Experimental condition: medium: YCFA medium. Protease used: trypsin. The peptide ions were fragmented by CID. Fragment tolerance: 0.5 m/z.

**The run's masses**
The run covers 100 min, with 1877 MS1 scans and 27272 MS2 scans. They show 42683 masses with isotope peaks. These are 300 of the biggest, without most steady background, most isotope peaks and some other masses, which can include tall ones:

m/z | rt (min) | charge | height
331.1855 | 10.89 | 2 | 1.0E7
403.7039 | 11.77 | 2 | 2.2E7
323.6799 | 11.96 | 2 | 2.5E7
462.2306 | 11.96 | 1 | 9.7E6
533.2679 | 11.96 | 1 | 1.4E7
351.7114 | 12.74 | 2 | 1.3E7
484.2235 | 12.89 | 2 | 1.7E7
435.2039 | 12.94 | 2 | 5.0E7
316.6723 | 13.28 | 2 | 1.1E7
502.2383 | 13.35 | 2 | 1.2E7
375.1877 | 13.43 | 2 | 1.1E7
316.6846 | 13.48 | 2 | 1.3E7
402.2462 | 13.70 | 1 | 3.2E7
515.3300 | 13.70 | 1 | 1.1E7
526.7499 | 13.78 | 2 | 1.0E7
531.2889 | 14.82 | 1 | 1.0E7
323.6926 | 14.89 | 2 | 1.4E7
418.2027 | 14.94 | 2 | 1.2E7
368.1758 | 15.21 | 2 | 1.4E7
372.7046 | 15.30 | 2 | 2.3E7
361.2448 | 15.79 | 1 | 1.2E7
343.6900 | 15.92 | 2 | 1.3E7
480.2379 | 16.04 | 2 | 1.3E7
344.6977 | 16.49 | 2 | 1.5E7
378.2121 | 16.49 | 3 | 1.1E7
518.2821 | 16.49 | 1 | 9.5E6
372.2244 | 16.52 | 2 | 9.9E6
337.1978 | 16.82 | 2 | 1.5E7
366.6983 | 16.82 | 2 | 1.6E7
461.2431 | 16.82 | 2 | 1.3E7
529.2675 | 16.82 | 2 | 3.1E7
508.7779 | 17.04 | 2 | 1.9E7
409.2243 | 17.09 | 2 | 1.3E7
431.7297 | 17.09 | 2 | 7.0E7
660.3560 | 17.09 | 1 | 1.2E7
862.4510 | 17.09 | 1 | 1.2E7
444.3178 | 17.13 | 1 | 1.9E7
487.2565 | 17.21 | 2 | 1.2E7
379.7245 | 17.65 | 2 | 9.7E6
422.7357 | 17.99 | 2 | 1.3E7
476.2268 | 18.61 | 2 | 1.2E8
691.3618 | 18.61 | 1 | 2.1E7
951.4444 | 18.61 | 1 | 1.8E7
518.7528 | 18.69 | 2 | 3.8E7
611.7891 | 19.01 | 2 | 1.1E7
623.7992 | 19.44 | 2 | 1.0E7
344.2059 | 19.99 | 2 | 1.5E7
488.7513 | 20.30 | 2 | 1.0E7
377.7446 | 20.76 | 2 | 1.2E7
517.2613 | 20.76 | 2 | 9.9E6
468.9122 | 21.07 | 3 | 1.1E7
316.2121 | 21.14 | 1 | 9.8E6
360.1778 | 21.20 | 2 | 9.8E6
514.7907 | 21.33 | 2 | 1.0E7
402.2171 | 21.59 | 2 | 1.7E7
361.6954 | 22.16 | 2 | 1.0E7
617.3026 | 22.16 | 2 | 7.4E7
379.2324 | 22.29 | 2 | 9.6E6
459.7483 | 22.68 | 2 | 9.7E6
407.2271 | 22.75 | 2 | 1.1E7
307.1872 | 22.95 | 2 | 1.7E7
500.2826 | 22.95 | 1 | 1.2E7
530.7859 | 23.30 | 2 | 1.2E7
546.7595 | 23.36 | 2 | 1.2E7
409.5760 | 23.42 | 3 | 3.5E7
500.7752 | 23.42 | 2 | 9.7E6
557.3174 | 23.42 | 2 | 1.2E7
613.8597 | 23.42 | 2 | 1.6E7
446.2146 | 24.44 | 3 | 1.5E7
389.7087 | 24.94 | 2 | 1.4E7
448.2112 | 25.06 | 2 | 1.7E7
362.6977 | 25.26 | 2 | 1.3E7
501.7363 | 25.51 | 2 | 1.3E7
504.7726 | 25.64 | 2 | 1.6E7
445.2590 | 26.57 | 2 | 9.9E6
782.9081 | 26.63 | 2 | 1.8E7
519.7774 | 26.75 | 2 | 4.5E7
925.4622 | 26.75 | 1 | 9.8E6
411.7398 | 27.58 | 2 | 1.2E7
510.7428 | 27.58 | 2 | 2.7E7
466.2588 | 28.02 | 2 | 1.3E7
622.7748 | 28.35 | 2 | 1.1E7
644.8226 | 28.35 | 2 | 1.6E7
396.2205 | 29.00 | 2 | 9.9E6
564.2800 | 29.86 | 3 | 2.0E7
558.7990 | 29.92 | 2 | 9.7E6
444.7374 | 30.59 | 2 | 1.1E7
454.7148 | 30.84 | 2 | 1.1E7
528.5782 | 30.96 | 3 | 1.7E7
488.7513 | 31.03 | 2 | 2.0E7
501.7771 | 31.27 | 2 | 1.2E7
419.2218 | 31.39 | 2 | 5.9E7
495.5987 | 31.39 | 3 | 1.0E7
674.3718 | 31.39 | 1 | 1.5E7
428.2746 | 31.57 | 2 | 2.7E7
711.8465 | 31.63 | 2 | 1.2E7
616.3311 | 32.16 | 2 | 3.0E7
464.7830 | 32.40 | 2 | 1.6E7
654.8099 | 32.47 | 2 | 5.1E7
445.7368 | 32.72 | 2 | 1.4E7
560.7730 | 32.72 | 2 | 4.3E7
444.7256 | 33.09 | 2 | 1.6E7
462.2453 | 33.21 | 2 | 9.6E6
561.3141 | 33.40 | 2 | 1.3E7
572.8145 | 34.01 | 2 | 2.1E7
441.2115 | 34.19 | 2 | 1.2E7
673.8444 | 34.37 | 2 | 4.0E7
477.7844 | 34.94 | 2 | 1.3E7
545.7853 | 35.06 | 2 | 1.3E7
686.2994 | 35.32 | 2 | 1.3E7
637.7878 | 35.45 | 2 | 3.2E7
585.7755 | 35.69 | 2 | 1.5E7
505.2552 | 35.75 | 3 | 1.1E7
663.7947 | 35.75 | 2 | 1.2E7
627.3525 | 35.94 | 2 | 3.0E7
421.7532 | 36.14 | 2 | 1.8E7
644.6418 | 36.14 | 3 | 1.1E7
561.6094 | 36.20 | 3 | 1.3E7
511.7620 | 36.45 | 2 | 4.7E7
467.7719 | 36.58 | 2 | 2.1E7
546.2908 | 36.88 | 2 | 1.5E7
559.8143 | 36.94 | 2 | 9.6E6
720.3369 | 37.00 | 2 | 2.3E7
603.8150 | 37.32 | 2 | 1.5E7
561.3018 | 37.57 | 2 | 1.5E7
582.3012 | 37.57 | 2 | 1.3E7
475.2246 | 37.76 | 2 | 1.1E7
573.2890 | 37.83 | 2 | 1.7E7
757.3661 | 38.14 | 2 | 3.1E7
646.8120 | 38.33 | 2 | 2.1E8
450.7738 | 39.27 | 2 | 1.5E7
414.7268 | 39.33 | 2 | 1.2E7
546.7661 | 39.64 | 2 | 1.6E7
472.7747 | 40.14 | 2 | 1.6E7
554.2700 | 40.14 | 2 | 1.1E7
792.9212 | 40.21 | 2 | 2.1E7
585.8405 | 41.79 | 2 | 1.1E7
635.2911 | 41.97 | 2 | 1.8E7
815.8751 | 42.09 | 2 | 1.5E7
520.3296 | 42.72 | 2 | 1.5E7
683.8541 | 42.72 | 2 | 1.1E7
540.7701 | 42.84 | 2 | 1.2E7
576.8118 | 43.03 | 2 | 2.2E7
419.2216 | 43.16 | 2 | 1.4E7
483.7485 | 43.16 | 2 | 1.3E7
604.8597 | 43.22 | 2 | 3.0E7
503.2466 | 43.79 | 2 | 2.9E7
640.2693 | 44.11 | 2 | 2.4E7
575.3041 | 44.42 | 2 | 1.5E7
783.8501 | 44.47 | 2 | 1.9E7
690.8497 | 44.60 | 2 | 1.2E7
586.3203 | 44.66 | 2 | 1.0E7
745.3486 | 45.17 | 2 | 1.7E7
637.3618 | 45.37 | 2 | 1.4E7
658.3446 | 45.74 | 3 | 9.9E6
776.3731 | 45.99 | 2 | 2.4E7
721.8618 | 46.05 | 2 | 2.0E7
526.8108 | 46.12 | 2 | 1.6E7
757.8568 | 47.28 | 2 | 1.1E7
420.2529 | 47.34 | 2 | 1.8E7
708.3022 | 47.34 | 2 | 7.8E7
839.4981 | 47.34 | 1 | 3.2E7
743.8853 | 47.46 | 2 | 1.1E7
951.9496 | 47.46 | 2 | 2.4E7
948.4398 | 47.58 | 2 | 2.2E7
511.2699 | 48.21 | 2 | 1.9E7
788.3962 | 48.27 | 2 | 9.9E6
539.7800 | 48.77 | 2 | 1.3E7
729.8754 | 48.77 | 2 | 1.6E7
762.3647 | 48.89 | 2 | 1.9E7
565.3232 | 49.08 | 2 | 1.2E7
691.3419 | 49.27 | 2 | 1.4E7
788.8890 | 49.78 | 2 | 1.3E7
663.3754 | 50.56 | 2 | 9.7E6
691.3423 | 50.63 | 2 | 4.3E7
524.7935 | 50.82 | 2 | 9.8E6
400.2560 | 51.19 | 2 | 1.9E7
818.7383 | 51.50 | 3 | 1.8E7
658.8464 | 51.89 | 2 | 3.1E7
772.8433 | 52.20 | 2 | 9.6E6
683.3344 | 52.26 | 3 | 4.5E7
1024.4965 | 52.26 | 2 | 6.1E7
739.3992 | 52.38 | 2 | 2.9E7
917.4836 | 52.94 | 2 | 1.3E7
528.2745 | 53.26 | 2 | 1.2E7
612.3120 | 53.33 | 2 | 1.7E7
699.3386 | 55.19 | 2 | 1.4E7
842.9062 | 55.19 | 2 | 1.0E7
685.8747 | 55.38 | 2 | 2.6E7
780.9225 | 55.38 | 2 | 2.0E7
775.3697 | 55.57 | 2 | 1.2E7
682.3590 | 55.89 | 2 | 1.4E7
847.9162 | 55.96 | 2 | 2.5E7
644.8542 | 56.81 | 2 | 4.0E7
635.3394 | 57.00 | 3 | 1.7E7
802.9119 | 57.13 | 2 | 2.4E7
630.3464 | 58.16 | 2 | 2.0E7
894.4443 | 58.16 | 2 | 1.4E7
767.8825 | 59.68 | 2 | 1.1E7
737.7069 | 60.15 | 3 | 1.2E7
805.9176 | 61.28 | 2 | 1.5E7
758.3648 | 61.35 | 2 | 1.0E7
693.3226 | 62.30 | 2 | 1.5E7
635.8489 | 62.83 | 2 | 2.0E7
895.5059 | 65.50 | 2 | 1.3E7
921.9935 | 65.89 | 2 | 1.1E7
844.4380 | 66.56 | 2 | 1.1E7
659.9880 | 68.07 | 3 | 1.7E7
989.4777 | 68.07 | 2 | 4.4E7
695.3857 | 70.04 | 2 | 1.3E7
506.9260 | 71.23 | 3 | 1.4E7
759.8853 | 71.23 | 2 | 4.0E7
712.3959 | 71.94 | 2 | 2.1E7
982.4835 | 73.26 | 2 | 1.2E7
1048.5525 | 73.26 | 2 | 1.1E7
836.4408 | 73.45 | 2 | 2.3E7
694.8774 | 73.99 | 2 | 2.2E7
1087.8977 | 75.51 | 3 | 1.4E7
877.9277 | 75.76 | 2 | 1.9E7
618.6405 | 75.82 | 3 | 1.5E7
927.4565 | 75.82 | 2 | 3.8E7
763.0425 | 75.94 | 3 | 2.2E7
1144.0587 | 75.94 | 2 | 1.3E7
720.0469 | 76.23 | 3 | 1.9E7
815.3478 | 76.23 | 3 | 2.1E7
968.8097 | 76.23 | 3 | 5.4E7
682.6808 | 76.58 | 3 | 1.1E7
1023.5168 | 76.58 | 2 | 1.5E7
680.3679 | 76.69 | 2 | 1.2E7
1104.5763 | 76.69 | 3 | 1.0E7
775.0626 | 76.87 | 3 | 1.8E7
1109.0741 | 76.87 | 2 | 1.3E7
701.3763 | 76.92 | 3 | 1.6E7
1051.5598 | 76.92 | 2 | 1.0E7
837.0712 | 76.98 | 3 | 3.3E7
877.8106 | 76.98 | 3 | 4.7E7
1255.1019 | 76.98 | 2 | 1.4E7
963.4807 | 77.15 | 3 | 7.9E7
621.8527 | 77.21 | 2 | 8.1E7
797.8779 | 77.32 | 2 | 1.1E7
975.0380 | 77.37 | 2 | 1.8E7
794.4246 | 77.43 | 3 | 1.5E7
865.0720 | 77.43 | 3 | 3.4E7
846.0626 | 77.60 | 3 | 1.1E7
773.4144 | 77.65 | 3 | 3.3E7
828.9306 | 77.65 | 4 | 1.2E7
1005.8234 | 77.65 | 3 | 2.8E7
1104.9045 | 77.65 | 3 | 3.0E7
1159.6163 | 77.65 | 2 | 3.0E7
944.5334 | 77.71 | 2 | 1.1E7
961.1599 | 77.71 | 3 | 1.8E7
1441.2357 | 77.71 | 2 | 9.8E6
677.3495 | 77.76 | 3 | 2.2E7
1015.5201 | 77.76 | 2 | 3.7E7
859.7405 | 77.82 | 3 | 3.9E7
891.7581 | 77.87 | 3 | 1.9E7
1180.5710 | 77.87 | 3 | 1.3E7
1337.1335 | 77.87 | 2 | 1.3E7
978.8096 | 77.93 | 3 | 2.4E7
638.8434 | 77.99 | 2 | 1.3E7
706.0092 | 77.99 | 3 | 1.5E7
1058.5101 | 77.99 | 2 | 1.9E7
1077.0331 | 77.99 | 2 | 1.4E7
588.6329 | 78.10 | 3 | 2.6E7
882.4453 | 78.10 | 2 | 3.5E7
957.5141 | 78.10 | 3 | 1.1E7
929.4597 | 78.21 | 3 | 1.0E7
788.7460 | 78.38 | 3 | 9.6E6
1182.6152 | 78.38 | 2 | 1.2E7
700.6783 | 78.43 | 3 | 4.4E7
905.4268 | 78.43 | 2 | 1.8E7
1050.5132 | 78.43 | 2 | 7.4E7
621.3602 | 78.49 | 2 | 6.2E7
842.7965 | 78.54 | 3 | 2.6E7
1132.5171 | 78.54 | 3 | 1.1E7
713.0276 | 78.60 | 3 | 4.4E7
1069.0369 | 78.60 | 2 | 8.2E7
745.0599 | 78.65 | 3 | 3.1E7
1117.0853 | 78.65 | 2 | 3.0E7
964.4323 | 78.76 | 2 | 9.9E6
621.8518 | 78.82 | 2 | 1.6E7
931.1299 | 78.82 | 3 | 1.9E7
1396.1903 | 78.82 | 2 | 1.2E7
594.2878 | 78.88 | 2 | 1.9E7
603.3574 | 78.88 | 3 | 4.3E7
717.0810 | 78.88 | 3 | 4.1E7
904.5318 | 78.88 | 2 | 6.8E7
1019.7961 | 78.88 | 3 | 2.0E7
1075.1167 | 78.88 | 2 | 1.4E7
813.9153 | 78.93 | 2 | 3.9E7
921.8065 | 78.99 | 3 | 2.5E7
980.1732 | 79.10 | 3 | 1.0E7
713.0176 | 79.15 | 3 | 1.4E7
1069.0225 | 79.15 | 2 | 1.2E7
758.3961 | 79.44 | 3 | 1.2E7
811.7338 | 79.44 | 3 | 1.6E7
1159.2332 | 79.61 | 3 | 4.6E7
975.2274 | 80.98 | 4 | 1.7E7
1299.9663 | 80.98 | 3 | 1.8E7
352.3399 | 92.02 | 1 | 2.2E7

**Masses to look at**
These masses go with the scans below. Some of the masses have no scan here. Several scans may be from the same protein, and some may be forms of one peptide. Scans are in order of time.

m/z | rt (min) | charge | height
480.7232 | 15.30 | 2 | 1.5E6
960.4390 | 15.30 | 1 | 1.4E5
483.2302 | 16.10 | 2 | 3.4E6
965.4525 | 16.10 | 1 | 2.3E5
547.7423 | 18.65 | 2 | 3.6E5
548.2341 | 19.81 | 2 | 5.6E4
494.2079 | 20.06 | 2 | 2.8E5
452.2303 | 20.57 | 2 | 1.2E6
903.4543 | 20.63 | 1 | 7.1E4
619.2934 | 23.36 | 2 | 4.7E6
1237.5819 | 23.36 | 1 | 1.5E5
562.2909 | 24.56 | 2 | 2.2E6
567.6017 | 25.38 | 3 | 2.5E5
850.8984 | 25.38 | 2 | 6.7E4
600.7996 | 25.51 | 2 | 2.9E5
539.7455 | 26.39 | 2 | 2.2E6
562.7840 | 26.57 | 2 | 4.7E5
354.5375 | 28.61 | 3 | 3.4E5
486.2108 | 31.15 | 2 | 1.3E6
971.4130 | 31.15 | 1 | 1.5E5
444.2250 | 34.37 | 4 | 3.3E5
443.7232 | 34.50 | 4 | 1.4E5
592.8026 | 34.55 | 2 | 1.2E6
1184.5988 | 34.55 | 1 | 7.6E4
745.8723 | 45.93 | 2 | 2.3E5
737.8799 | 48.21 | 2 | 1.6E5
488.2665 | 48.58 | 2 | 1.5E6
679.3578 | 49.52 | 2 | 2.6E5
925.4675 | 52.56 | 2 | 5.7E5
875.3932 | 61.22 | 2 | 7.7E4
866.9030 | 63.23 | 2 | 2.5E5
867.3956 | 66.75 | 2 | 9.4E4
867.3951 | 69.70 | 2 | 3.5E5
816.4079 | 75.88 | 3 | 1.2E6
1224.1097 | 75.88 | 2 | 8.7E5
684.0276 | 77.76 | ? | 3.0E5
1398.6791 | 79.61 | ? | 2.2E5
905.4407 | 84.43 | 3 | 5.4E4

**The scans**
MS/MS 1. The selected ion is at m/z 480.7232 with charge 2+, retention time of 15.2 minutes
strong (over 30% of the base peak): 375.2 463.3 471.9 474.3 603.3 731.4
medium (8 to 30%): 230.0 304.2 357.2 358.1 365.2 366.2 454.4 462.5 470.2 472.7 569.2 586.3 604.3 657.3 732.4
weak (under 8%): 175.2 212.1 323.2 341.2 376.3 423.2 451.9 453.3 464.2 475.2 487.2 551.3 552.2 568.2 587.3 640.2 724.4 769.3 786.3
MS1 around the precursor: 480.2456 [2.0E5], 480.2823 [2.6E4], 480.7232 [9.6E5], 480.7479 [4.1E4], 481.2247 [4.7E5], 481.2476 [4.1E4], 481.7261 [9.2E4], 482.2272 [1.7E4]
Marked peaks: 175.2 y(1), 212.1 b(2)-H2O, 230.0 b(2), 304.2 y(2), 341.2 b(3)-NH3, 357.2 y(3)-H2O or y(6)-H2O 2+, 366.2 y(6) 2+, 375.2 y(3), 376.3 y(3) isotope, 423.2 y(7) 2+, 470.2 b(4)-NH3, 471.9 precursor-H2O 2+, 472.7 precursor-NH3 2+, 474.3 y(4), 475.2 y(4) isotope, 487.2 b(4), 568.2 b(5)-H2O, 569.2 b(5)-NH3, 586.3 b(5), 587.3 b(5) isotope, 603.3 y(5), 604.3 y(5) isotope, 640.2 b(6)-NH3, 657.3 b(6), 731.4 y(6), 732.4 y(6) isotope, 769.3 b(7)-NH3, 786.3 b(7)
Ranking:
1. DNQEVAER	99%
From: Large ribosomal subunit assembly factor BipA (bipA, A0A1M6AWE5, Butyrivibrio fibrisolvens)

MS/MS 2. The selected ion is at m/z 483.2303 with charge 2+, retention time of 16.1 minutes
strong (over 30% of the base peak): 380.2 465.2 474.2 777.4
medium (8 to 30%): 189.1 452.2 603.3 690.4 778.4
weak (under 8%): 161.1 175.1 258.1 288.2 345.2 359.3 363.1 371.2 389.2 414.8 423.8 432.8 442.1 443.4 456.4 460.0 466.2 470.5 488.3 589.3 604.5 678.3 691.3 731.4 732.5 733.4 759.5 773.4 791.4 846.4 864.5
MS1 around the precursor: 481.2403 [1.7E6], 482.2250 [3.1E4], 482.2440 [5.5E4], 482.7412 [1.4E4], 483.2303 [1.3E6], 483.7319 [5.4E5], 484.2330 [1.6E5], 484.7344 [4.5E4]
Marked peaks: 161.1 a(2), 175.1 y(1), 189.1 b(2), 258.1 b(3)-H2O, 288.2 y(2), 345.2 b(4)-H2O, 359.3 y(3), 380.2 y(7)-H2O 2+, 389.2 y(7) 2+, 432.8 y(8) 2+, 474.2 precursor-H2O 2+, 488.3 y(4), 589.3 b(6)-H2O, 603.3 y(5), 604.5 y(5) isotope, 678.3 b(7), 690.4 y(6), 691.3 y(6) isotope, 759.5 y(7)-H2O, 773.4 b(8)-H2O, 777.4 y(7), 778.4 y(7) isotope, 791.4 b(8), 864.5 y(8)
Ranking:
1. TSSSDEALR	99%
From: Large ribosomal subunit assembly factor BipA (bipA, A0A1M6AWE5, Butyrivibrio fibrisolvens)

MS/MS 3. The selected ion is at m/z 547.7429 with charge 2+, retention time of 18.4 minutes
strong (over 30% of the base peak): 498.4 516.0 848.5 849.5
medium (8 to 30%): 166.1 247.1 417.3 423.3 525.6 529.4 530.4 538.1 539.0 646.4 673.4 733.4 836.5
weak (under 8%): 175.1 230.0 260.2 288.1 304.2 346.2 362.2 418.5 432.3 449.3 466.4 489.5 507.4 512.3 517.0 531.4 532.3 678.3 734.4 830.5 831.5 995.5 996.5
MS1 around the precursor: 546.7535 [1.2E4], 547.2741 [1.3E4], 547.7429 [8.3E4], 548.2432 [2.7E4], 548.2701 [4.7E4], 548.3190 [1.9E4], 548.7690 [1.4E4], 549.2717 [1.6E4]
Marked peaks: 175.1 y(1), 247.1 b(2), 304.2 y(2), 362.2 b(3), 417.3 y(3), 449.3 b(4), 498.4 y(8) 2+, 539.0 precursor-H2O 2+, 646.4 y(5), 678.3 b(6), 733.4 y(6), 734.4 y(6) isotope, 830.5 y(7)-H2O, 848.5 y(7), 849.5 y(7) isotope, 995.5 y(8), 996.5 y(8) isotope
Ranking:
1. VM(+15.99)DSNDIER	99%
From: Large ribosomal subunit assembly factor BipA (bipA, A0A1M6AWE5, Butyrivibrio fibrisolvens)

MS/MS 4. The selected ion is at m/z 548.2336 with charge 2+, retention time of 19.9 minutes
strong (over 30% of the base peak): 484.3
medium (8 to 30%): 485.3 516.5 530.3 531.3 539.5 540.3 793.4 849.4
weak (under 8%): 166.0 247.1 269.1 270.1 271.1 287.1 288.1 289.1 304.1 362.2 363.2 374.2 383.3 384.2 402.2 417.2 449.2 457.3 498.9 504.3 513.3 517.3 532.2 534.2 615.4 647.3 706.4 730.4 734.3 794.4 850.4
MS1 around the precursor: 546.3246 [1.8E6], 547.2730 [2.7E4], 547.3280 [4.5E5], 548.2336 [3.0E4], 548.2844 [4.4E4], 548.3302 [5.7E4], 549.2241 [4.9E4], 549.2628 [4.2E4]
Against scan 3, this peptide measures about 0.98 Da heavier. Shared peaks include that scan's b(2), b(3), b(4), y(2), y(3) and y(8) 2+.
Marked peaks: 247.1 b(2), 304.1 y(2), 362.2 b(3), 417.2 y(3), 449.2 b(4), 498.9 y(8) 2+, 539.5 precursor-H2O 2+, 647.3 y(5), 734.3 y(6), 849.4 y(7), 850.4 y(7) isotope
Ranking:
1. VM(+15.99)DSN(+0.98)DIER	99%
From: Large ribosomal subunit assembly factor BipA (bipA, A0A1M6AWE5, Butyrivibrio fibrisolvens)

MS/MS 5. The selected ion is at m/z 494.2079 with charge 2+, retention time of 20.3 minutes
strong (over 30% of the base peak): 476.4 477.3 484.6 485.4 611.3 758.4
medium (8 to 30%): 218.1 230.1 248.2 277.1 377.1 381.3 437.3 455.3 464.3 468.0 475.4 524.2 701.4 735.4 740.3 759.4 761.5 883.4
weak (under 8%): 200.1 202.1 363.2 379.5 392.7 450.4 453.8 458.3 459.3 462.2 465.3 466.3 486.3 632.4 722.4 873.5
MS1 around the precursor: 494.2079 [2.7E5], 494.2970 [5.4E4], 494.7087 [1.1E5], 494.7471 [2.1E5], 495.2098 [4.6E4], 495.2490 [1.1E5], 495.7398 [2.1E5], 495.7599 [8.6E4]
Marked peaks: 202.1 a(2), 230.1 b(2), 248.2 y(2), 363.2 y(3), 377.1 b(3), 437.3 y(7) 2+, 464.3 y(4), 465.3 y(4) isotope, 485.4 precursor-H2O 2+, 524.2 b(4), 611.3 y(5), 722.4 b(6)-H2O, 740.3 b(6) or y(6)-H2O, 758.4 y(6), 759.4 y(6) isotope, 873.5 y(7)
Ranking:
1. NDFM(+15.99)TDTK	99%
From: Large ribosomal subunit assembly factor BipA (bipA, A0A1M6AWE5, Butyrivibrio fibrisolvens)

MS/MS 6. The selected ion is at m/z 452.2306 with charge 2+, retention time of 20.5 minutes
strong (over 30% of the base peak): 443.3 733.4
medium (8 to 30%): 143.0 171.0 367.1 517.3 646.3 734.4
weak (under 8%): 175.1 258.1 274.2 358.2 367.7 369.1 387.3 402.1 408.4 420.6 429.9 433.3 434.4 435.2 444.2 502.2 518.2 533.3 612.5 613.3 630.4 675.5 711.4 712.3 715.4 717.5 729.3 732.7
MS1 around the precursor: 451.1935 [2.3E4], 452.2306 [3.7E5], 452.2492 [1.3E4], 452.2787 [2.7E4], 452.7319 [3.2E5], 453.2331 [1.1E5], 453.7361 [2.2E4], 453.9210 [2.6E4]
Marked peaks: 175.1 y(1), 369.1 b(4)-H2O, 387.3 b(4), 402.1 y(3), 443.3 precursor-H2O 2+, 502.2 b(5), 517.3 y(4), 518.2 y(4) isotope, 729.3 b(7)
Ranking:
1. ADSLDQVR	99%
From: Alpha-L-fucosidase 2 (SAMN05216462_0261, A0A1H3XN99, Xylanibacter ruminicola)

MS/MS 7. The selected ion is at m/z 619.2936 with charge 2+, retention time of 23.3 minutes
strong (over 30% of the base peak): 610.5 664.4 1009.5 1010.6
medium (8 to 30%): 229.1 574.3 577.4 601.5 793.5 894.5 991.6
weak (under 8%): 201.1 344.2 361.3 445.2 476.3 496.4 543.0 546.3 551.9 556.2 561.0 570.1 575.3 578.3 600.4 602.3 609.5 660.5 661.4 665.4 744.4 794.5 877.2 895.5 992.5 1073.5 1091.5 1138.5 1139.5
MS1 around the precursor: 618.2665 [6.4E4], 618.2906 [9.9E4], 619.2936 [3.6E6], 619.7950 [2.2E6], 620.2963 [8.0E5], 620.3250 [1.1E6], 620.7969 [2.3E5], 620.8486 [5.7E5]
Marked peaks: 201.1 a(2), 229.1 b(2), 361.3 y(3), 445.2 b(4), 476.3 y(4), 546.3 a(5), 556.2 b(5)-H2O, 570.1 y(10) 2+, 574.3 b(5), 575.3 b(5) isotope, 577.4 y(5), 578.3 y(5) isotope, 610.5 precursor-H2O 2+, 661.4 b(6), 664.4 y(6), 665.4 y(6) isotope, 744.4 b(7)-H2O, 793.5 y(7), 794.5 y(7) isotope, 894.5 y(8), 895.5 y(8) isotope, 991.6 y(9)-H2O, 1009.5 y(9), 1010.6 y(9) isotope, 1073.5 b(10)-H2O, 1091.5 b(10), 1138.5 y(10), 1139.5 y(10) isotope
Ranking:
1. VEDTESTDTLK	99%
From: Large ribosomal subunit assembly factor BipA (bipA, A0A1M6AWE5, Butyrivibrio fibrisolvens)

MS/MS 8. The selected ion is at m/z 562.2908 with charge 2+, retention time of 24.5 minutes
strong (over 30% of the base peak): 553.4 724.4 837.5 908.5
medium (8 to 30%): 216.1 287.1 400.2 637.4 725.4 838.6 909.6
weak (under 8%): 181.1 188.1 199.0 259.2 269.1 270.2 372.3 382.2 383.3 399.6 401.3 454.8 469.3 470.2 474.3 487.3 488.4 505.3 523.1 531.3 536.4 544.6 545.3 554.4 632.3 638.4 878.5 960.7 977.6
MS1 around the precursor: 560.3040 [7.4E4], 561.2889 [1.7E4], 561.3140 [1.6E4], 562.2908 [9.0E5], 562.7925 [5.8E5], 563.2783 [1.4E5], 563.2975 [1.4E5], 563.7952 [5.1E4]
Marked peaks: 188.1 a(2), 199.0 b(2)-NH3, 216.1 b(2), 259.2 a(3), 269.1 b(3)-H2O, 287.1 b(3), 372.3 a(4), 382.2 b(4)-H2O, 400.2 b(4), 401.3 b(4) isotope, 469.3 b(5)-H2O, 474.3 y(4), 487.3 b(5), 488.4 b(5) isotope, 505.3 y(9) 2+, 553.4 precursor-H2O 2+, 632.3 b(6)-H2O, 637.4 y(5), 638.4 y(5) isotope, 724.4 y(6), 725.4 y(6) isotope, 837.5 y(7), 838.6 y(7) isotope, 878.5 b(8), 908.5 y(8), 909.6 y(8) isotope, 977.6 b(9)
Ranking:
1. NTAISYNNVK	99%
From: Large ribosomal subunit assembly factor BipA (bipA, A0A1M6AWE5, Butyrivibrio fibrisolvens)

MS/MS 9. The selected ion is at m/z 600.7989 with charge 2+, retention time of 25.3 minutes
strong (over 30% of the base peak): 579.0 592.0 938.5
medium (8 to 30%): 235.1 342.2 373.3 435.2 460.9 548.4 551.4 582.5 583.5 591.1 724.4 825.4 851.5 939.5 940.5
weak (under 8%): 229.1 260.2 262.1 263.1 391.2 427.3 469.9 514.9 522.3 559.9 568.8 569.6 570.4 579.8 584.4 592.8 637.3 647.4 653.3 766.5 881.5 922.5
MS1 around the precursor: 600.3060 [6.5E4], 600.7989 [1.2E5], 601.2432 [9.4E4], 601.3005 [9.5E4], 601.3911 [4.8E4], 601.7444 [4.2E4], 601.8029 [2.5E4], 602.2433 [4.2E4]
Marked peaks: 235.1 a(2), 263.1 b(2), 435.2 y(5), 460.9 y(10)-H2O 2+, 469.9 y(10) 2+, 548.4 y(6), 551.4 y(11) 2+, 592.0 precursor-H2O 2+, 647.4 y(7), 653.3 b(6), 766.5 b(7), 851.5 y(9), 938.5 y(10), 939.5 y(10) isotope
Ranking:
1. VYSGM(+15.99)VIGSSGK	99%
From: Large ribosomal subunit assembly factor BipA (bipA, A0A1M6AWE5, Butyrivibrio fibrisolvens)

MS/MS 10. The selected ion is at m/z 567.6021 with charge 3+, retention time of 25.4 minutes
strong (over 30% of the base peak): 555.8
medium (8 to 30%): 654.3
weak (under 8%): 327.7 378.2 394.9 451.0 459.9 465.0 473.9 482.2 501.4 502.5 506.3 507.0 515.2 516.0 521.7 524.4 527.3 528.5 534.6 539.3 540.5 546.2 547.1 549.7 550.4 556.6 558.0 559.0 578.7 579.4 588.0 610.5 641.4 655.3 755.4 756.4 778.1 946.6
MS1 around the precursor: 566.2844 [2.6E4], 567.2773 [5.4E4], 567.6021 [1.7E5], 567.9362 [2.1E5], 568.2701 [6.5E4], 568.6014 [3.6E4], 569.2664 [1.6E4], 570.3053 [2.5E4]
Marked peaks: 378.2 y(7) 2+, 473.9 b(9) 2+, 482.2 y(4), 524.4 b(10) 2+, 527.3 b(5), 528.5 b(5) isotope, 539.3 y(5), 588.0 y(11) 2+, 654.3 y(6), 655.3 y(6) isotope, 755.4 y(7), 756.4 y(7) isotope
Ranking:
1. KGELVNM(+15.99)GTTN(+0.98)GGYSR	90%
From: Large ribosomal subunit assembly factor BipA (bipA, A0A1M6AWE5, Butyrivibrio fibrisolvens)

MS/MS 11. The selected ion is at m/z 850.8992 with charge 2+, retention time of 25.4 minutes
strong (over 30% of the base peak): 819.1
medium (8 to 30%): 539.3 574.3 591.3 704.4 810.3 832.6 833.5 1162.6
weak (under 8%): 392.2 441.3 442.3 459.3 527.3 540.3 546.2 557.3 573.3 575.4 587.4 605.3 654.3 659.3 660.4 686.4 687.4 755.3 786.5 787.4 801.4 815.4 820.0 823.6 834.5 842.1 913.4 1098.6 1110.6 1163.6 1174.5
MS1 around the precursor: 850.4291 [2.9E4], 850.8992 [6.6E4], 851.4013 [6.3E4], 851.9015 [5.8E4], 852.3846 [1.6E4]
The same neutral mass as scan 10, at another charge and at about the same time. Recurring here: scan 10's b(5), y(5), y(6) and y(7).
Marked peaks: 527.3 b(5), 539.3 y(5), 540.3 y(5) isotope, 654.3 y(6), 755.3 y(7), 913.4 y(9), 1162.6 b(11), 1163.6 b(11) isotope, 1174.5 y(11)
Ranking:
1. KGELVNM(+15.99)GTTN(+0.98)GGYSR	90%
From: Large ribosomal subunit assembly factor BipA (bipA, A0A1M6AWE5, Butyrivibrio fibrisolvens)

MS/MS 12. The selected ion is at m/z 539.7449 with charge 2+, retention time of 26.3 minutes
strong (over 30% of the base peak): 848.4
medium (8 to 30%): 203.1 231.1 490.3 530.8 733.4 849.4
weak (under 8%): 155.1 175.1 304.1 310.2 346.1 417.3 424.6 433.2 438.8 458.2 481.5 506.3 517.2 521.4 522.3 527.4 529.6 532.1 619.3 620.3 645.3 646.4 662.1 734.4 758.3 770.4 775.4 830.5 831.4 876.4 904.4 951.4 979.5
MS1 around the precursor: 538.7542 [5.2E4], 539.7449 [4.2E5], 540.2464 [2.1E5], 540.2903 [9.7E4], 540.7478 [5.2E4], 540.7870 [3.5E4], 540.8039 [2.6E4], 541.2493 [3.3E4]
Compared with scan 3, the neutral mass is about 16.00 Da lighter. Shared peaks include scan 3's y(1), y(2), y(3), y(5), y(6) and y(7). Shifted by that mass: scan 3's b(2) to 231.1, b(3) to 346.1, b(4) to 433.2, b(6) to 662.1, y(8) to 979.5.
Marked peaks: 175.1 y(1), 203.1 a(2), 231.1 b(2), 304.1 y(2), 346.1 b(3), 417.3 y(3), 433.2 b(4), 490.3 y(8) 2+, 530.8 precursor-H2O 2+, 646.4 y(5), 662.1 b(6), 733.4 y(6), 734.4 y(6) isotope, 758.3 b(7)-NH3, 775.4 b(7), 830.5 y(7)-H2O, 848.4 y(7), 849.4 y(7) isotope, 904.4 b(8), 979.5 y(8)
Ranking:
1. VMDSNDIER	99%
From: Large ribosomal subunit assembly factor BipA (bipA, A0A1M6AWE5, Butyrivibrio fibrisolvens)

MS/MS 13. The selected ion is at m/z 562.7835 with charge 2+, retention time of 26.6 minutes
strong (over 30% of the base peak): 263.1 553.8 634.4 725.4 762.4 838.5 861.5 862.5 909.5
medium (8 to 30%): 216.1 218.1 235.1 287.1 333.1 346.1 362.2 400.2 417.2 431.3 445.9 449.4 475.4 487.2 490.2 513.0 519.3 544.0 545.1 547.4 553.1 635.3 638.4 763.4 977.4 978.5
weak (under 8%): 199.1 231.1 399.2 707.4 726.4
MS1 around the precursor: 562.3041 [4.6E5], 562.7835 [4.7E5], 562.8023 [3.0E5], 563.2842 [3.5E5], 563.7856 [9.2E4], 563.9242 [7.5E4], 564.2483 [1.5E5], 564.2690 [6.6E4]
Compared with scan 8, this peptide measures about 0.99 Da heavier. Recurring here: that scan's b(2), b(3), b(4) and b(5).
Marked peaks: 199.1 b(2)-NH3, 216.1 b(2), 287.1 b(3), 400.2 b(4), 475.4 y(4), 487.2 b(5), 553.8 precursor-H2O 2+, 638.4 y(5), 707.4 y(6)-H2O, 725.4 y(6), 726.4 y(6) isotope, 838.5 y(7), 861.5 b(8)-H2O, 862.5 b(8)-H2O isotope, 909.5 y(8), 978.5 b(9)
Ranking:
1. NTAISYNN(+0.98)VK	50%
2. NTAISYN(+0.98)NVK	45%
From: Large ribosomal subunit assembly factor BipA (bipA, A0A1M6AWE5, Butyrivibrio fibrisolvens)

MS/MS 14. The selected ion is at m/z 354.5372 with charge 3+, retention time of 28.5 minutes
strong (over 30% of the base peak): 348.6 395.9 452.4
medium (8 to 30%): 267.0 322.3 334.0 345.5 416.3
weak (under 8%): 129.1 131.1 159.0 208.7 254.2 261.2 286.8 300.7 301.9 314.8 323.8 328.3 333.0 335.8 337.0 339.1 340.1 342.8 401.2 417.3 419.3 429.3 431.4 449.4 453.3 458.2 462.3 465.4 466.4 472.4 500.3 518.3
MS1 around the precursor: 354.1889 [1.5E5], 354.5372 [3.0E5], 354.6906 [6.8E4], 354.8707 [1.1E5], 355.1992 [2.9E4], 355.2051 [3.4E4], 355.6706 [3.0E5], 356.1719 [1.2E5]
Marked peaks: 131.1 a(2), 159.0 b(2), 254.2 b(3)-H2O, 322.3 y(6) 2+, 323.8 b(6) 2+, 348.6 precursor-H2O 3+, 395.9 y(7) 2+, 416.3 y(4), 417.3 y(4) isotope, 452.4 y(8) 2+, 458.2 b(9) 2+, 518.3 b(5)
Ranking:
1. GTLFVKPGDK	99%
From: Large ribosomal subunit assembly factor BipA (bipA, A0A1M6AWE5, Butyrivibrio fibrisolvens)

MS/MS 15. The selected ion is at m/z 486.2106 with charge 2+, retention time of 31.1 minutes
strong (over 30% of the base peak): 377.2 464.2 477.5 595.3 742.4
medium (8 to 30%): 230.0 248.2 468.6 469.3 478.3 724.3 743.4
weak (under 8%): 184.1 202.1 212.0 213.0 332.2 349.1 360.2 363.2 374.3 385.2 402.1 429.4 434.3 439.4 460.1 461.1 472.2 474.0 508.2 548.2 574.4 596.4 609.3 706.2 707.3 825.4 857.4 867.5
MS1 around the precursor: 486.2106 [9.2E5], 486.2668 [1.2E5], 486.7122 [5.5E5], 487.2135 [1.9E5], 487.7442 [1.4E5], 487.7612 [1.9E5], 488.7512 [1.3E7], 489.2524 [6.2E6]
Against scan 5, the neutral mass is about 15.99 Da lighter. Recurring here: scan 5's b(2), b(3), y(2), y(3) and y(4). Shifted by that mass, divided by the ion's charge: scan 5's b(4) to 508.2, y(5) to 595.3, y(6) to 742.4, y(7) to 857.4, y(7) 2+ to 429.4.
Marked peaks: 202.1 a(2), 212.0 b(2)-H2O, 230.0 b(2), 248.2 y(2), 349.1 a(3), 360.2 b(3)-NH3, 363.2 y(3), 377.2 b(3), 429.4 y(7) 2+, 464.2 y(4), 477.5 precursor-H2O 2+, 508.2 b(4), 595.3 y(5), 596.4 y(5) isotope, 609.3 b(5), 706.2 b(6)-H2O, 724.3 b(6) or y(6)-H2O, 742.4 y(6), 743.4 y(6) isotope, 825.4 b(7), 857.4 y(7)
Ranking:
1. NDFMTDTK	99%
From: Large ribosomal subunit assembly factor BipA (bipA, A0A1M6AWE5, Butyrivibrio fibrisolvens)

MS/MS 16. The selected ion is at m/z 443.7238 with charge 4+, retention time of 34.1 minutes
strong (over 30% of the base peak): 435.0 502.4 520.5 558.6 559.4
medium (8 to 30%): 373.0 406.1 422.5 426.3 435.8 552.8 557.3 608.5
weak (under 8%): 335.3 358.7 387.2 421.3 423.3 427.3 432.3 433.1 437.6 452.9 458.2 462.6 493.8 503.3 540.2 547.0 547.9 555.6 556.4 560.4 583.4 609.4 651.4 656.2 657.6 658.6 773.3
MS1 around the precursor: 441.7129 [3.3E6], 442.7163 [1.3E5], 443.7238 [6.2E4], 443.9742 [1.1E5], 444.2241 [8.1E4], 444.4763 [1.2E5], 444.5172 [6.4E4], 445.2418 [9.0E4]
Marked peaks: 373.0 y(9) 3+, 387.2 y(3), 406.1 y(10) 3+, 435.0 b(8) 2+, 452.9 y(7) 2+, 458.2 b(4), 502.4 y(8) 2+, 520.5 y(13) 3+, 557.3 b(5), 558.6 y(14) 3+ or y(9) 2+, 608.5 y(10) 2+, 656.2 b(6)
Ranking:
1. VNDEVVIVNHHEPDR	99%
From: Large ribosomal subunit assembly factor BipA (bipA, A0A1M6AWE5, Butyrivibrio fibrisolvens)

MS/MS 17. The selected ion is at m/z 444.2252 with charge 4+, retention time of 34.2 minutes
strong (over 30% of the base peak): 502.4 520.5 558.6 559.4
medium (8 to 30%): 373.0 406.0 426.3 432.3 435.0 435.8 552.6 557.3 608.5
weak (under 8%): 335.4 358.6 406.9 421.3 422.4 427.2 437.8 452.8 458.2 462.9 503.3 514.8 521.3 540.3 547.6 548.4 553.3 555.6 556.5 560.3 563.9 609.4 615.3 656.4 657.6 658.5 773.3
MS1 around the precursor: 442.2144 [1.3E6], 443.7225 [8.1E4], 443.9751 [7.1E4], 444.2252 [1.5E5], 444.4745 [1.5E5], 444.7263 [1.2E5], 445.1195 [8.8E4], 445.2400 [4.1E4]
Marked peaks: 373.0 y(9) 3+, 406.0 y(10) 3+, 435.0 b(8) 2+, 452.8 y(7) 2+, 458.2 b(4), 502.4 y(8) 2+, 520.5 y(13) 3+, 540.3 b(5)-NH3, 557.3 b(5), 558.6 y(14) 3+ or y(9) 2+, 608.5 y(10) 2+, 656.4 b(6)
Ranking:
1. VNDEVVIVNHHEPDR picked at isotope +2	99%
From: Large ribosomal subunit assembly factor BipA (bipA, A0A1M6AWE5, Butyrivibrio fibrisolvens)

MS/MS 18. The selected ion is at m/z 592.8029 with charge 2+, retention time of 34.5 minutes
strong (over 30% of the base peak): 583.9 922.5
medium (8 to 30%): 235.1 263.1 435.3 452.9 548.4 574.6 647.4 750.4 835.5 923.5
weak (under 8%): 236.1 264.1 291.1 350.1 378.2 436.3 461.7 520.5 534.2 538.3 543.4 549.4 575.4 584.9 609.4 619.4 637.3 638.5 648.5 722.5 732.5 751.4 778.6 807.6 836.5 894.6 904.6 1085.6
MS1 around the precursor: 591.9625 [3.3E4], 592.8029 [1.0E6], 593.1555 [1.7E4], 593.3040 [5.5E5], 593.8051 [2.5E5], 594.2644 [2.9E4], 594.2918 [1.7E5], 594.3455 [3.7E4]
Relative to scan 9, this peptide measures about 15.99 Da lighter. Shared peaks include that scan's b(2), y(5), y(6) and y(7). Moved by the same mass, divided by the ion's charge: scan 9's b(6) to 637.3, b(7) to 750.4, y(9) to 835.5, y(10) to 922.5, y(11) 2+ to 543.4.
Marked peaks: 235.1 a(2), 263.1 b(2), 291.1 y(3), 350.1 b(3), 378.2 y(4), 435.3 y(5), 436.3 y(5) isotope, 452.9 y(10)-H2O 2+, 538.3 b(5), 543.4 y(11) 2+, 548.4 y(6), 549.4 y(6) isotope, 583.9 precursor-H2O 2+, 619.4 b(6)-H2O, 637.3 b(6), 638.5 b(6) isotope, 647.4 y(7), 648.5 y(7) isotope, 722.5 a(7), 732.5 b(7)-H2O, 750.4 b(7), 751.4 b(7) isotope, 778.6 y(8), 807.6 b(8), 835.5 y(9), 836.5 y(9) isotope, 894.6 b(9), 904.6 y(10)-H2O, 922.5 y(10), 923.5 y(10) isotope
Ranking:
1. VYSGMVIGSSGK	99%
From: Large ribosomal subunit assembly factor BipA (bipA, A0A1M6AWE5, Butyrivibrio fibrisolvens)

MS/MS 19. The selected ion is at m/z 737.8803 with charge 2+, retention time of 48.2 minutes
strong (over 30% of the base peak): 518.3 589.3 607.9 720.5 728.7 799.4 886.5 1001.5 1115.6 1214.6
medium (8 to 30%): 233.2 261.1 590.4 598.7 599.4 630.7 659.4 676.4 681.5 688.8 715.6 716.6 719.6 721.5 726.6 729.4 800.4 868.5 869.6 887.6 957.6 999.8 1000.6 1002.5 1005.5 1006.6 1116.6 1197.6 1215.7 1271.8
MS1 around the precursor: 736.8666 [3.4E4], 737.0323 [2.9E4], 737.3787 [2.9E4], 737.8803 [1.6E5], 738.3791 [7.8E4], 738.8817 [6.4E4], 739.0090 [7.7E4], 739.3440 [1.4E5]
Marked peaks: 233.2 a(2), 261.1 b(2), 518.3 y(5), 589.3 y(6), 590.4 y(6) isotope, 607.9 y(12) 2+, 659.4 b(6)-NH3, 676.4 b(6), 728.7 precursor-H2O 2+, 799.4 y(8), 800.4 y(8) isotope, 868.5 b(8)-H2O or y(9)-H2O, 886.5 y(9), 887.6 y(9) isotope, 957.6 b(9), 1001.5 y(10), 1002.5 y(10) isotope, 1115.6 y(11), 1116.6 y(11) isotope, 1197.6 y(12)-NH3, 1214.6 y(12), 1215.7 y(12) isotope, 1271.8 b(12)
Ranking:
1. FIVNDSPLAGQEGK	99%
From: Large ribosomal subunit assembly factor BipA (bipA, A0A1M6AWE5, Butyrivibrio fibrisolvens)

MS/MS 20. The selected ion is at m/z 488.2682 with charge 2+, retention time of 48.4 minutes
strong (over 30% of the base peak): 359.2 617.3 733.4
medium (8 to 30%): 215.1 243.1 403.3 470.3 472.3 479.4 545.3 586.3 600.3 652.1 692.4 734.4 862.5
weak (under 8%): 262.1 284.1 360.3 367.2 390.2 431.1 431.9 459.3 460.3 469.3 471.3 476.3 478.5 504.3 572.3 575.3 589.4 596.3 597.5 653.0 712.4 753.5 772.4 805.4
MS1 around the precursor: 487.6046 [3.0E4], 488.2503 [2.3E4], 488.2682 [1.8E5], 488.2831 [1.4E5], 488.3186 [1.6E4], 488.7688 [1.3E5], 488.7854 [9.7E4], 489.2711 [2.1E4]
Marked peaks: 215.1 a(2), 243.1 b(2), 262.1 y(2), 359.2 y(3), 360.3 y(3) isotope, 367.2 y(6) 2+, 390.2 b(3), 431.9 y(7) 2+, 472.3 y(4), 476.3 a(4), 479.4 precursor-H2O 2+, 504.3 b(4), 586.3 y(5), 589.4 a(5), 600.3 b(5)-NH3, 617.3 b(5), 733.4 y(6), 734.4 y(6) isotope, 862.5 y(7)
Ranking:
1. LEFNIPSR	99%
From: Large ribosomal subunit assembly factor BipA (bipA, A0A1M6AWE5, Butyrivibrio fibrisolvens)

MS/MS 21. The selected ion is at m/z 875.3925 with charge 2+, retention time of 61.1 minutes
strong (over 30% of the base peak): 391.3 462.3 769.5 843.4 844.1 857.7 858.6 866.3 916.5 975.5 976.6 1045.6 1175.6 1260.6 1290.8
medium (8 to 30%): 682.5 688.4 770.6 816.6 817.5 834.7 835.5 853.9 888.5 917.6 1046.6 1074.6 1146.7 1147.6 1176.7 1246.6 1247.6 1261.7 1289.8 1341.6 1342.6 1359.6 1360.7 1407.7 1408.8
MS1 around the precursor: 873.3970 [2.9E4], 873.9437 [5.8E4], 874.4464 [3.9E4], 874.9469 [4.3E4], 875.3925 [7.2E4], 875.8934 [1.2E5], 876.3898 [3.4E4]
Marked peaks: 391.3 y(3), 462.3 y(4), 682.5 y(6), 688.4 b(7)-NH3, 769.5 y(7), 770.6 y(7) isotope, 866.3 precursor-H2O 2+, 916.5 y(8), 917.6 y(8) isotope, 1045.6 y(9), 1046.6 y(9) isotope, 1146.7 y(10), 1147.6 y(10) isotope, 1260.6 y(11), 1261.7 y(11) isotope, 1341.6 b(13)-H2O, 1342.6 b(13)-NH3, 1359.6 b(13), 1360.7 b(13) isotope, 1407.7 y(12), 1408.8 y(12) isotope
Ranking:
1. GN(+0.98)GIM(+15.99)NTEFSGYAPFK	90%
From: Large ribosomal subunit assembly factor BipA (bipA, A0A1M6AWE5, Butyrivibrio fibrisolvens)

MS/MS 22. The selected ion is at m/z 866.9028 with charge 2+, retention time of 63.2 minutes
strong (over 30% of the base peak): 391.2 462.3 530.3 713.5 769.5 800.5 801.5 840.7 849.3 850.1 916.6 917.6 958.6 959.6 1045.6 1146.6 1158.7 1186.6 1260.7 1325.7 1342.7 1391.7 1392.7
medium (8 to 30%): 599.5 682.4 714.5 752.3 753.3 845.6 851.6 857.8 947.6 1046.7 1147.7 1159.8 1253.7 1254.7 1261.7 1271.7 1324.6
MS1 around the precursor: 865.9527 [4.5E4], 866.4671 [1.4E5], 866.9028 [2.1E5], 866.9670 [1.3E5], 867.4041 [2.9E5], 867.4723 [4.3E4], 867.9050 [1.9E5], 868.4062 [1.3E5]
Compared with scan 21, this peptide measures about 16.98 Da lighter. Recurring here: that scan's y(3), y(4), y(6), y(7), y(8), y(9), y(10) and y(11). Moved by the same mass: that scan's b(13) to 1342.7.
Marked peaks: 391.2 y(3), 462.3 y(4), 682.4 y(6), 769.5 y(7), 857.8 precursor-H2O 2+, 916.6 y(8), 917.6 y(8) isotope, 947.6 b(9)-NH3, 1045.6 y(9), 1046.7 y(9) isotope, 1146.6 y(10), 1147.7 y(10) isotope, 1253.7 b(12)-H2O, 1254.7 b(12)-H2O isotope, 1260.7 y(11), 1261.7 y(11) isotope, 1271.7 b(12), 1324.6 b(13)-H2O, 1325.7 b(13)-NH3, 1342.7 b(13), 1391.7 y(12), 1392.7 y(12) isotope
Ranking:
1. GNGIMNTEFSGYAPFK	99%
From: Large ribosomal subunit assembly factor BipA (bipA, A0A1M6AWE5, Butyrivibrio fibrisolvens)

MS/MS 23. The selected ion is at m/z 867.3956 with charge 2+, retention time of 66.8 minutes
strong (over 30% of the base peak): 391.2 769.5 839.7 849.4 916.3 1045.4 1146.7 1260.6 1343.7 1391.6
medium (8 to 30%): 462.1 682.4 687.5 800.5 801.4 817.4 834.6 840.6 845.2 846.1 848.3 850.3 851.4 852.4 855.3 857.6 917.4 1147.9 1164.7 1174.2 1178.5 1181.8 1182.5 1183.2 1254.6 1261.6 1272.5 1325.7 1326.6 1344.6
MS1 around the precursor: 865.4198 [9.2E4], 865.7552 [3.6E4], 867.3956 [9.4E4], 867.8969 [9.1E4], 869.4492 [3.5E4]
Against scan 22, this peptide measures about 0.99 Da heavier. Shared peaks include scan 22's y(4), y(6), y(7), y(8), y(9), y(10), y(11) and y(12).
Marked peaks: 391.2 y(3), 462.1 y(4), 682.4 y(6), 687.5 y(12)-H2O 2+, 769.5 y(7), 916.3 y(8), 917.4 y(8) isotope, 1045.4 y(9), 1146.7 y(10), 1254.6 b(12)-H2O, 1260.6 y(11), 1261.6 y(11) isotope, 1272.5 b(12), 1343.7 b(13), 1344.6 b(13) isotope, 1391.6 y(12)
Ranking:
1. GN(+0.98)GIMNTEFSGYAPFK	95%
From: Large ribosomal subunit assembly factor BipA (bipA, A0A1M6AWE5, Butyrivibrio fibrisolvens)

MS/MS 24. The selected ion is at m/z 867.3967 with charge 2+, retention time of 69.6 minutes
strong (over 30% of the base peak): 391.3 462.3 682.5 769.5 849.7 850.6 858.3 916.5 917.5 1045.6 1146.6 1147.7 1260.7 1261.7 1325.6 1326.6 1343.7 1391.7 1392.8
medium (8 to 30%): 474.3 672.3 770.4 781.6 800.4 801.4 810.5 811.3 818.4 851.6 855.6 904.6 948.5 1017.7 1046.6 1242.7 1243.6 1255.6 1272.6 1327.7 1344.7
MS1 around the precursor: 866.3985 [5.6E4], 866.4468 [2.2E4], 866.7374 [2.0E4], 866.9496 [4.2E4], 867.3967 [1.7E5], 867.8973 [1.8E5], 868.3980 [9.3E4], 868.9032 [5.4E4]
Same precursor as scan 23, but 3 min later. The peaks in common include that scan's y(4), y(6), y(7), y(8), y(9), y(10), y(11) and y(12).
Marked peaks: 391.3 y(3), 462.3 y(4), 474.3 b(5), 672.3 b(7)-NH3, 682.5 y(6), 769.5 y(7), 770.4 y(7) isotope, 781.6 y(14) 2+, 800.4 b(8)-H2O, 801.4 b(8)-NH3, 818.4 b(8), 858.3 precursor-H2O 2+, 916.5 y(8), 917.5 y(8) isotope, 948.5 b(9)-NH3, 1045.6 y(9), 1046.6 y(9) isotope, 1146.6 y(10), 1147.7 y(10) isotope, 1242.7 y(11)-H2O, 1243.6 y(11)-NH3, 1255.6 b(12)-NH3, 1260.7 y(11), 1261.7 y(11) isotope, 1272.6 b(12), 1325.6 b(13)-H2O, 1326.6 b(13)-NH3, 1327.7 b(13)-NH3 isotope, 1343.7 b(13), 1344.7 b(13) isotope, 1391.7 y(12), 1392.8 y(12) isotope
Ranking:
1. GN(+0.98)GIMNTEFSGYAPFK	90%
From: Large ribosomal subunit assembly factor BipA (bipA, A0A1M6AWE5, Butyrivibrio fibrisolvens)

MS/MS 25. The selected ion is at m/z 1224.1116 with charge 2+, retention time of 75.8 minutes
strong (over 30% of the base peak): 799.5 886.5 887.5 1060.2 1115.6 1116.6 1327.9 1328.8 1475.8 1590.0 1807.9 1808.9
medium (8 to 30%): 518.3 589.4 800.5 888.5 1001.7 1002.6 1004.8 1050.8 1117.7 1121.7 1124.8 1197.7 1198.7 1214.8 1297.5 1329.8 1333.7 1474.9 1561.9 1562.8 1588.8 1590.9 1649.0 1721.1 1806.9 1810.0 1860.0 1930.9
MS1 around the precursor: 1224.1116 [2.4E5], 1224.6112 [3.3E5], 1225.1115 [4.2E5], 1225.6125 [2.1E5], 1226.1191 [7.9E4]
Against scan 19, this peptide measures about 972.46 Da heavier. Shared peaks include scan 19's y(5), y(6), y(8), y(9), y(10), y(11) and y(12).
Marked peaks: 518.3 y(5), 589.4 y(6), 799.5 y(8), 800.5 y(8) isotope, 886.5 y(9), 887.5 y(9) isotope, 1001.7 y(10), 1115.6 y(11), 1197.7 y(12)-NH3, 1214.8 y(12), 1327.9 y(13), 1328.8 y(13) isotope, 1474.9 y(14), 1561.9 b(14), 1588.8 y(15), 1806.9 y(17)
Ranking:
1. ISEPTISMNFIVNDSPLAGQEGK	99%
From: Large ribosomal subunit assembly factor BipA (bipA, A0A1M6AWE5, Butyrivibrio fibrisolvens)

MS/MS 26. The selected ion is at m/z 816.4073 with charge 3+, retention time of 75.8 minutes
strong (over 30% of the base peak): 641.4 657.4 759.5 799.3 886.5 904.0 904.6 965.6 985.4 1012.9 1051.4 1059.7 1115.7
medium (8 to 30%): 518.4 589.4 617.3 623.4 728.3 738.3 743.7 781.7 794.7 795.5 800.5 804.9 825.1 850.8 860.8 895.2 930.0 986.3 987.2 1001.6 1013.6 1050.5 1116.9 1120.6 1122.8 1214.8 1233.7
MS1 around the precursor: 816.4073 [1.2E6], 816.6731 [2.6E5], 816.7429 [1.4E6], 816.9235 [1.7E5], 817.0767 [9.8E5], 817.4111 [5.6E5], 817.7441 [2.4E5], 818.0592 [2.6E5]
Same neutral mass as scan 25, at another charge and at about the same time. Recurring here: that scan's y(5), y(6), y(9), y(10), y(11) and y(12).
Marked peaks: 518.4 y(5), 589.4 y(6), 617.3 b(11) 2+, 623.4 b(6)-H2O, 641.4 b(6), 738.3 y(14) 2+, 781.7 b(14) 2+, 825.1 b(15) 2+, 860.8 y(16) 2+, 886.5 y(9), 895.2 y(17)-H2O 2+, 904.0 y(17) 2+, 930.0 b(17) 2+, 965.6 b(18) 2+, 1001.6 y(10), 1059.7 y(20) 2+, 1115.7 y(11), 1116.9 y(11) isotope, 1120.6 b(10), 1122.8 b(21) 2+, 1214.8 y(12), 1233.7 b(11)
Ranking:
1. ISEPTISMNFIVNDSPLAGQEGK	99%
From: Large ribosomal subunit assembly factor BipA (bipA, A0A1M6AWE5, Butyrivibrio fibrisolvens)

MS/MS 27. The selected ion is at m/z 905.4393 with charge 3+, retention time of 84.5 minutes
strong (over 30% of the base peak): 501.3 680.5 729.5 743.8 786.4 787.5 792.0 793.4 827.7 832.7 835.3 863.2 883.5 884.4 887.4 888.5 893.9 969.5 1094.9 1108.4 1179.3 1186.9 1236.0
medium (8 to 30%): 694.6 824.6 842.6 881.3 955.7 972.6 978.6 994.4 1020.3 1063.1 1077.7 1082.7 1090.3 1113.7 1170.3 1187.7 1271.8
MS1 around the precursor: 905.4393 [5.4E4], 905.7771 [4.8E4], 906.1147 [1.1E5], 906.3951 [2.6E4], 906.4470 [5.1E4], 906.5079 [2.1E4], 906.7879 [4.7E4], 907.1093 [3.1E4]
Marked peaks: none
Ranking: unidentified

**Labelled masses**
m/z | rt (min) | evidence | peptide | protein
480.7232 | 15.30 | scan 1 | DNQEVAER | bipA
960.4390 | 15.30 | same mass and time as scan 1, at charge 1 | DNQEVAER | bipA
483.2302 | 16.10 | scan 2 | TSSSDEALR | bipA
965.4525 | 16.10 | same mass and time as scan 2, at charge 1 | TSSSDEALR | bipA
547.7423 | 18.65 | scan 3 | VM(+15.99)DSNDIER | bipA
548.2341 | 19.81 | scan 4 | VM(+15.99)DSN(+0.98)DIER | bipA
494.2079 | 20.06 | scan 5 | NDFM(+15.99)TDTK | bipA
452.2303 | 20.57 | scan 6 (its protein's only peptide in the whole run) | ADSLDQVR | Alpha-L-fucosidase 2 (A0A1H3XN99) (rests on one peptide)
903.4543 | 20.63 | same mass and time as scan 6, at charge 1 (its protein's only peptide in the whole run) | ADSLDQVR | Alpha-L-fucosidase 2 (A0A1H3XN99) (rests on one peptide)
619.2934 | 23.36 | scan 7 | VEDTESTDTLK | bipA
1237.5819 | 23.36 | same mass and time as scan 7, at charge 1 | VEDTESTDTLK | bipA
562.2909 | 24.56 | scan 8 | NTAISYNNVK | bipA
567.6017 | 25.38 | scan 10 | KGELVNM(+15.99)GTTN(+0.98)GGYSR | bipA
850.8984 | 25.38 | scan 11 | KGELVNM(+15.99)GTTN(+0.98)GGYSR | bipA
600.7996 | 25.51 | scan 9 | VYSGM(+15.99)VIGSSGK | bipA
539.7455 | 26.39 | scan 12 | VMDSNDIER | bipA
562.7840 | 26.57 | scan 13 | NTAISYNN(+0.98)VK (site uncertain) | bipA
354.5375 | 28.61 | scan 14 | GTLFVKPGDK | bipA
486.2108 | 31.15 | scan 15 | NDFMTDTK | bipA
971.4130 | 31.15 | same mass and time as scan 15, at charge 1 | NDFMTDTK | bipA
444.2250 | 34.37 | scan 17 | VNDEVVIVNHHEPDR picked at isotope +2 | bipA
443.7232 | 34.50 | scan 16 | VNDEVVIVNHHEPDR | bipA
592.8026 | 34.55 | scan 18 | VYSGMVIGSSGK | bipA
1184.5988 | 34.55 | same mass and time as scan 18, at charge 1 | VYSGMVIGSSGK | bipA
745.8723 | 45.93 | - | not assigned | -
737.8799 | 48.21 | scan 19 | FIVNDSPLAGQEGK | bipA
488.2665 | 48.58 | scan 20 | LEFNIPSR | bipA
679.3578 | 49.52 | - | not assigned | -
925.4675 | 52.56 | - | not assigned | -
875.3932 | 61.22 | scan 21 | GN(+0.98)GIM(+15.99)NTEFSGYAPFK | bipA
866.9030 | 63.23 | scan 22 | GNGIMNTEFSGYAPFK | bipA
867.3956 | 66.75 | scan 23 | GN(+0.98)GIMNTEFSGYAPFK | bipA
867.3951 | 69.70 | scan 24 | GN(+0.98)GIMNTEFSGYAPFK | bipA
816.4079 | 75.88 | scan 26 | ISEPTISMNFIVNDSPLAGQEGK | bipA
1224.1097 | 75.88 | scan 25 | ISEPTISMNFIVNDSPLAGQEGK | bipA
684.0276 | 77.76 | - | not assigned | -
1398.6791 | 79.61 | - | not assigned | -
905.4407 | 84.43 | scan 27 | not assigned | -

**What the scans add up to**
- Scans 1, 2, 3, 4, 5, 7, 8, 9, 10, 11, 12, 13, 14, 15, 16, 17, 18, 19, 20, 21, 22, 23, 24, 25 and 26: 14 peptides of Large ribosomal subunit assembly factor BipA (bipA, A0A1M6AWE5, Butyrivibrio fibrisolvens). These scans cover residues 37-53, 63-72, 236-250, 307-329, 352-362, 429-452, 459-482, 513-534 and 553-561 of its 611 residues.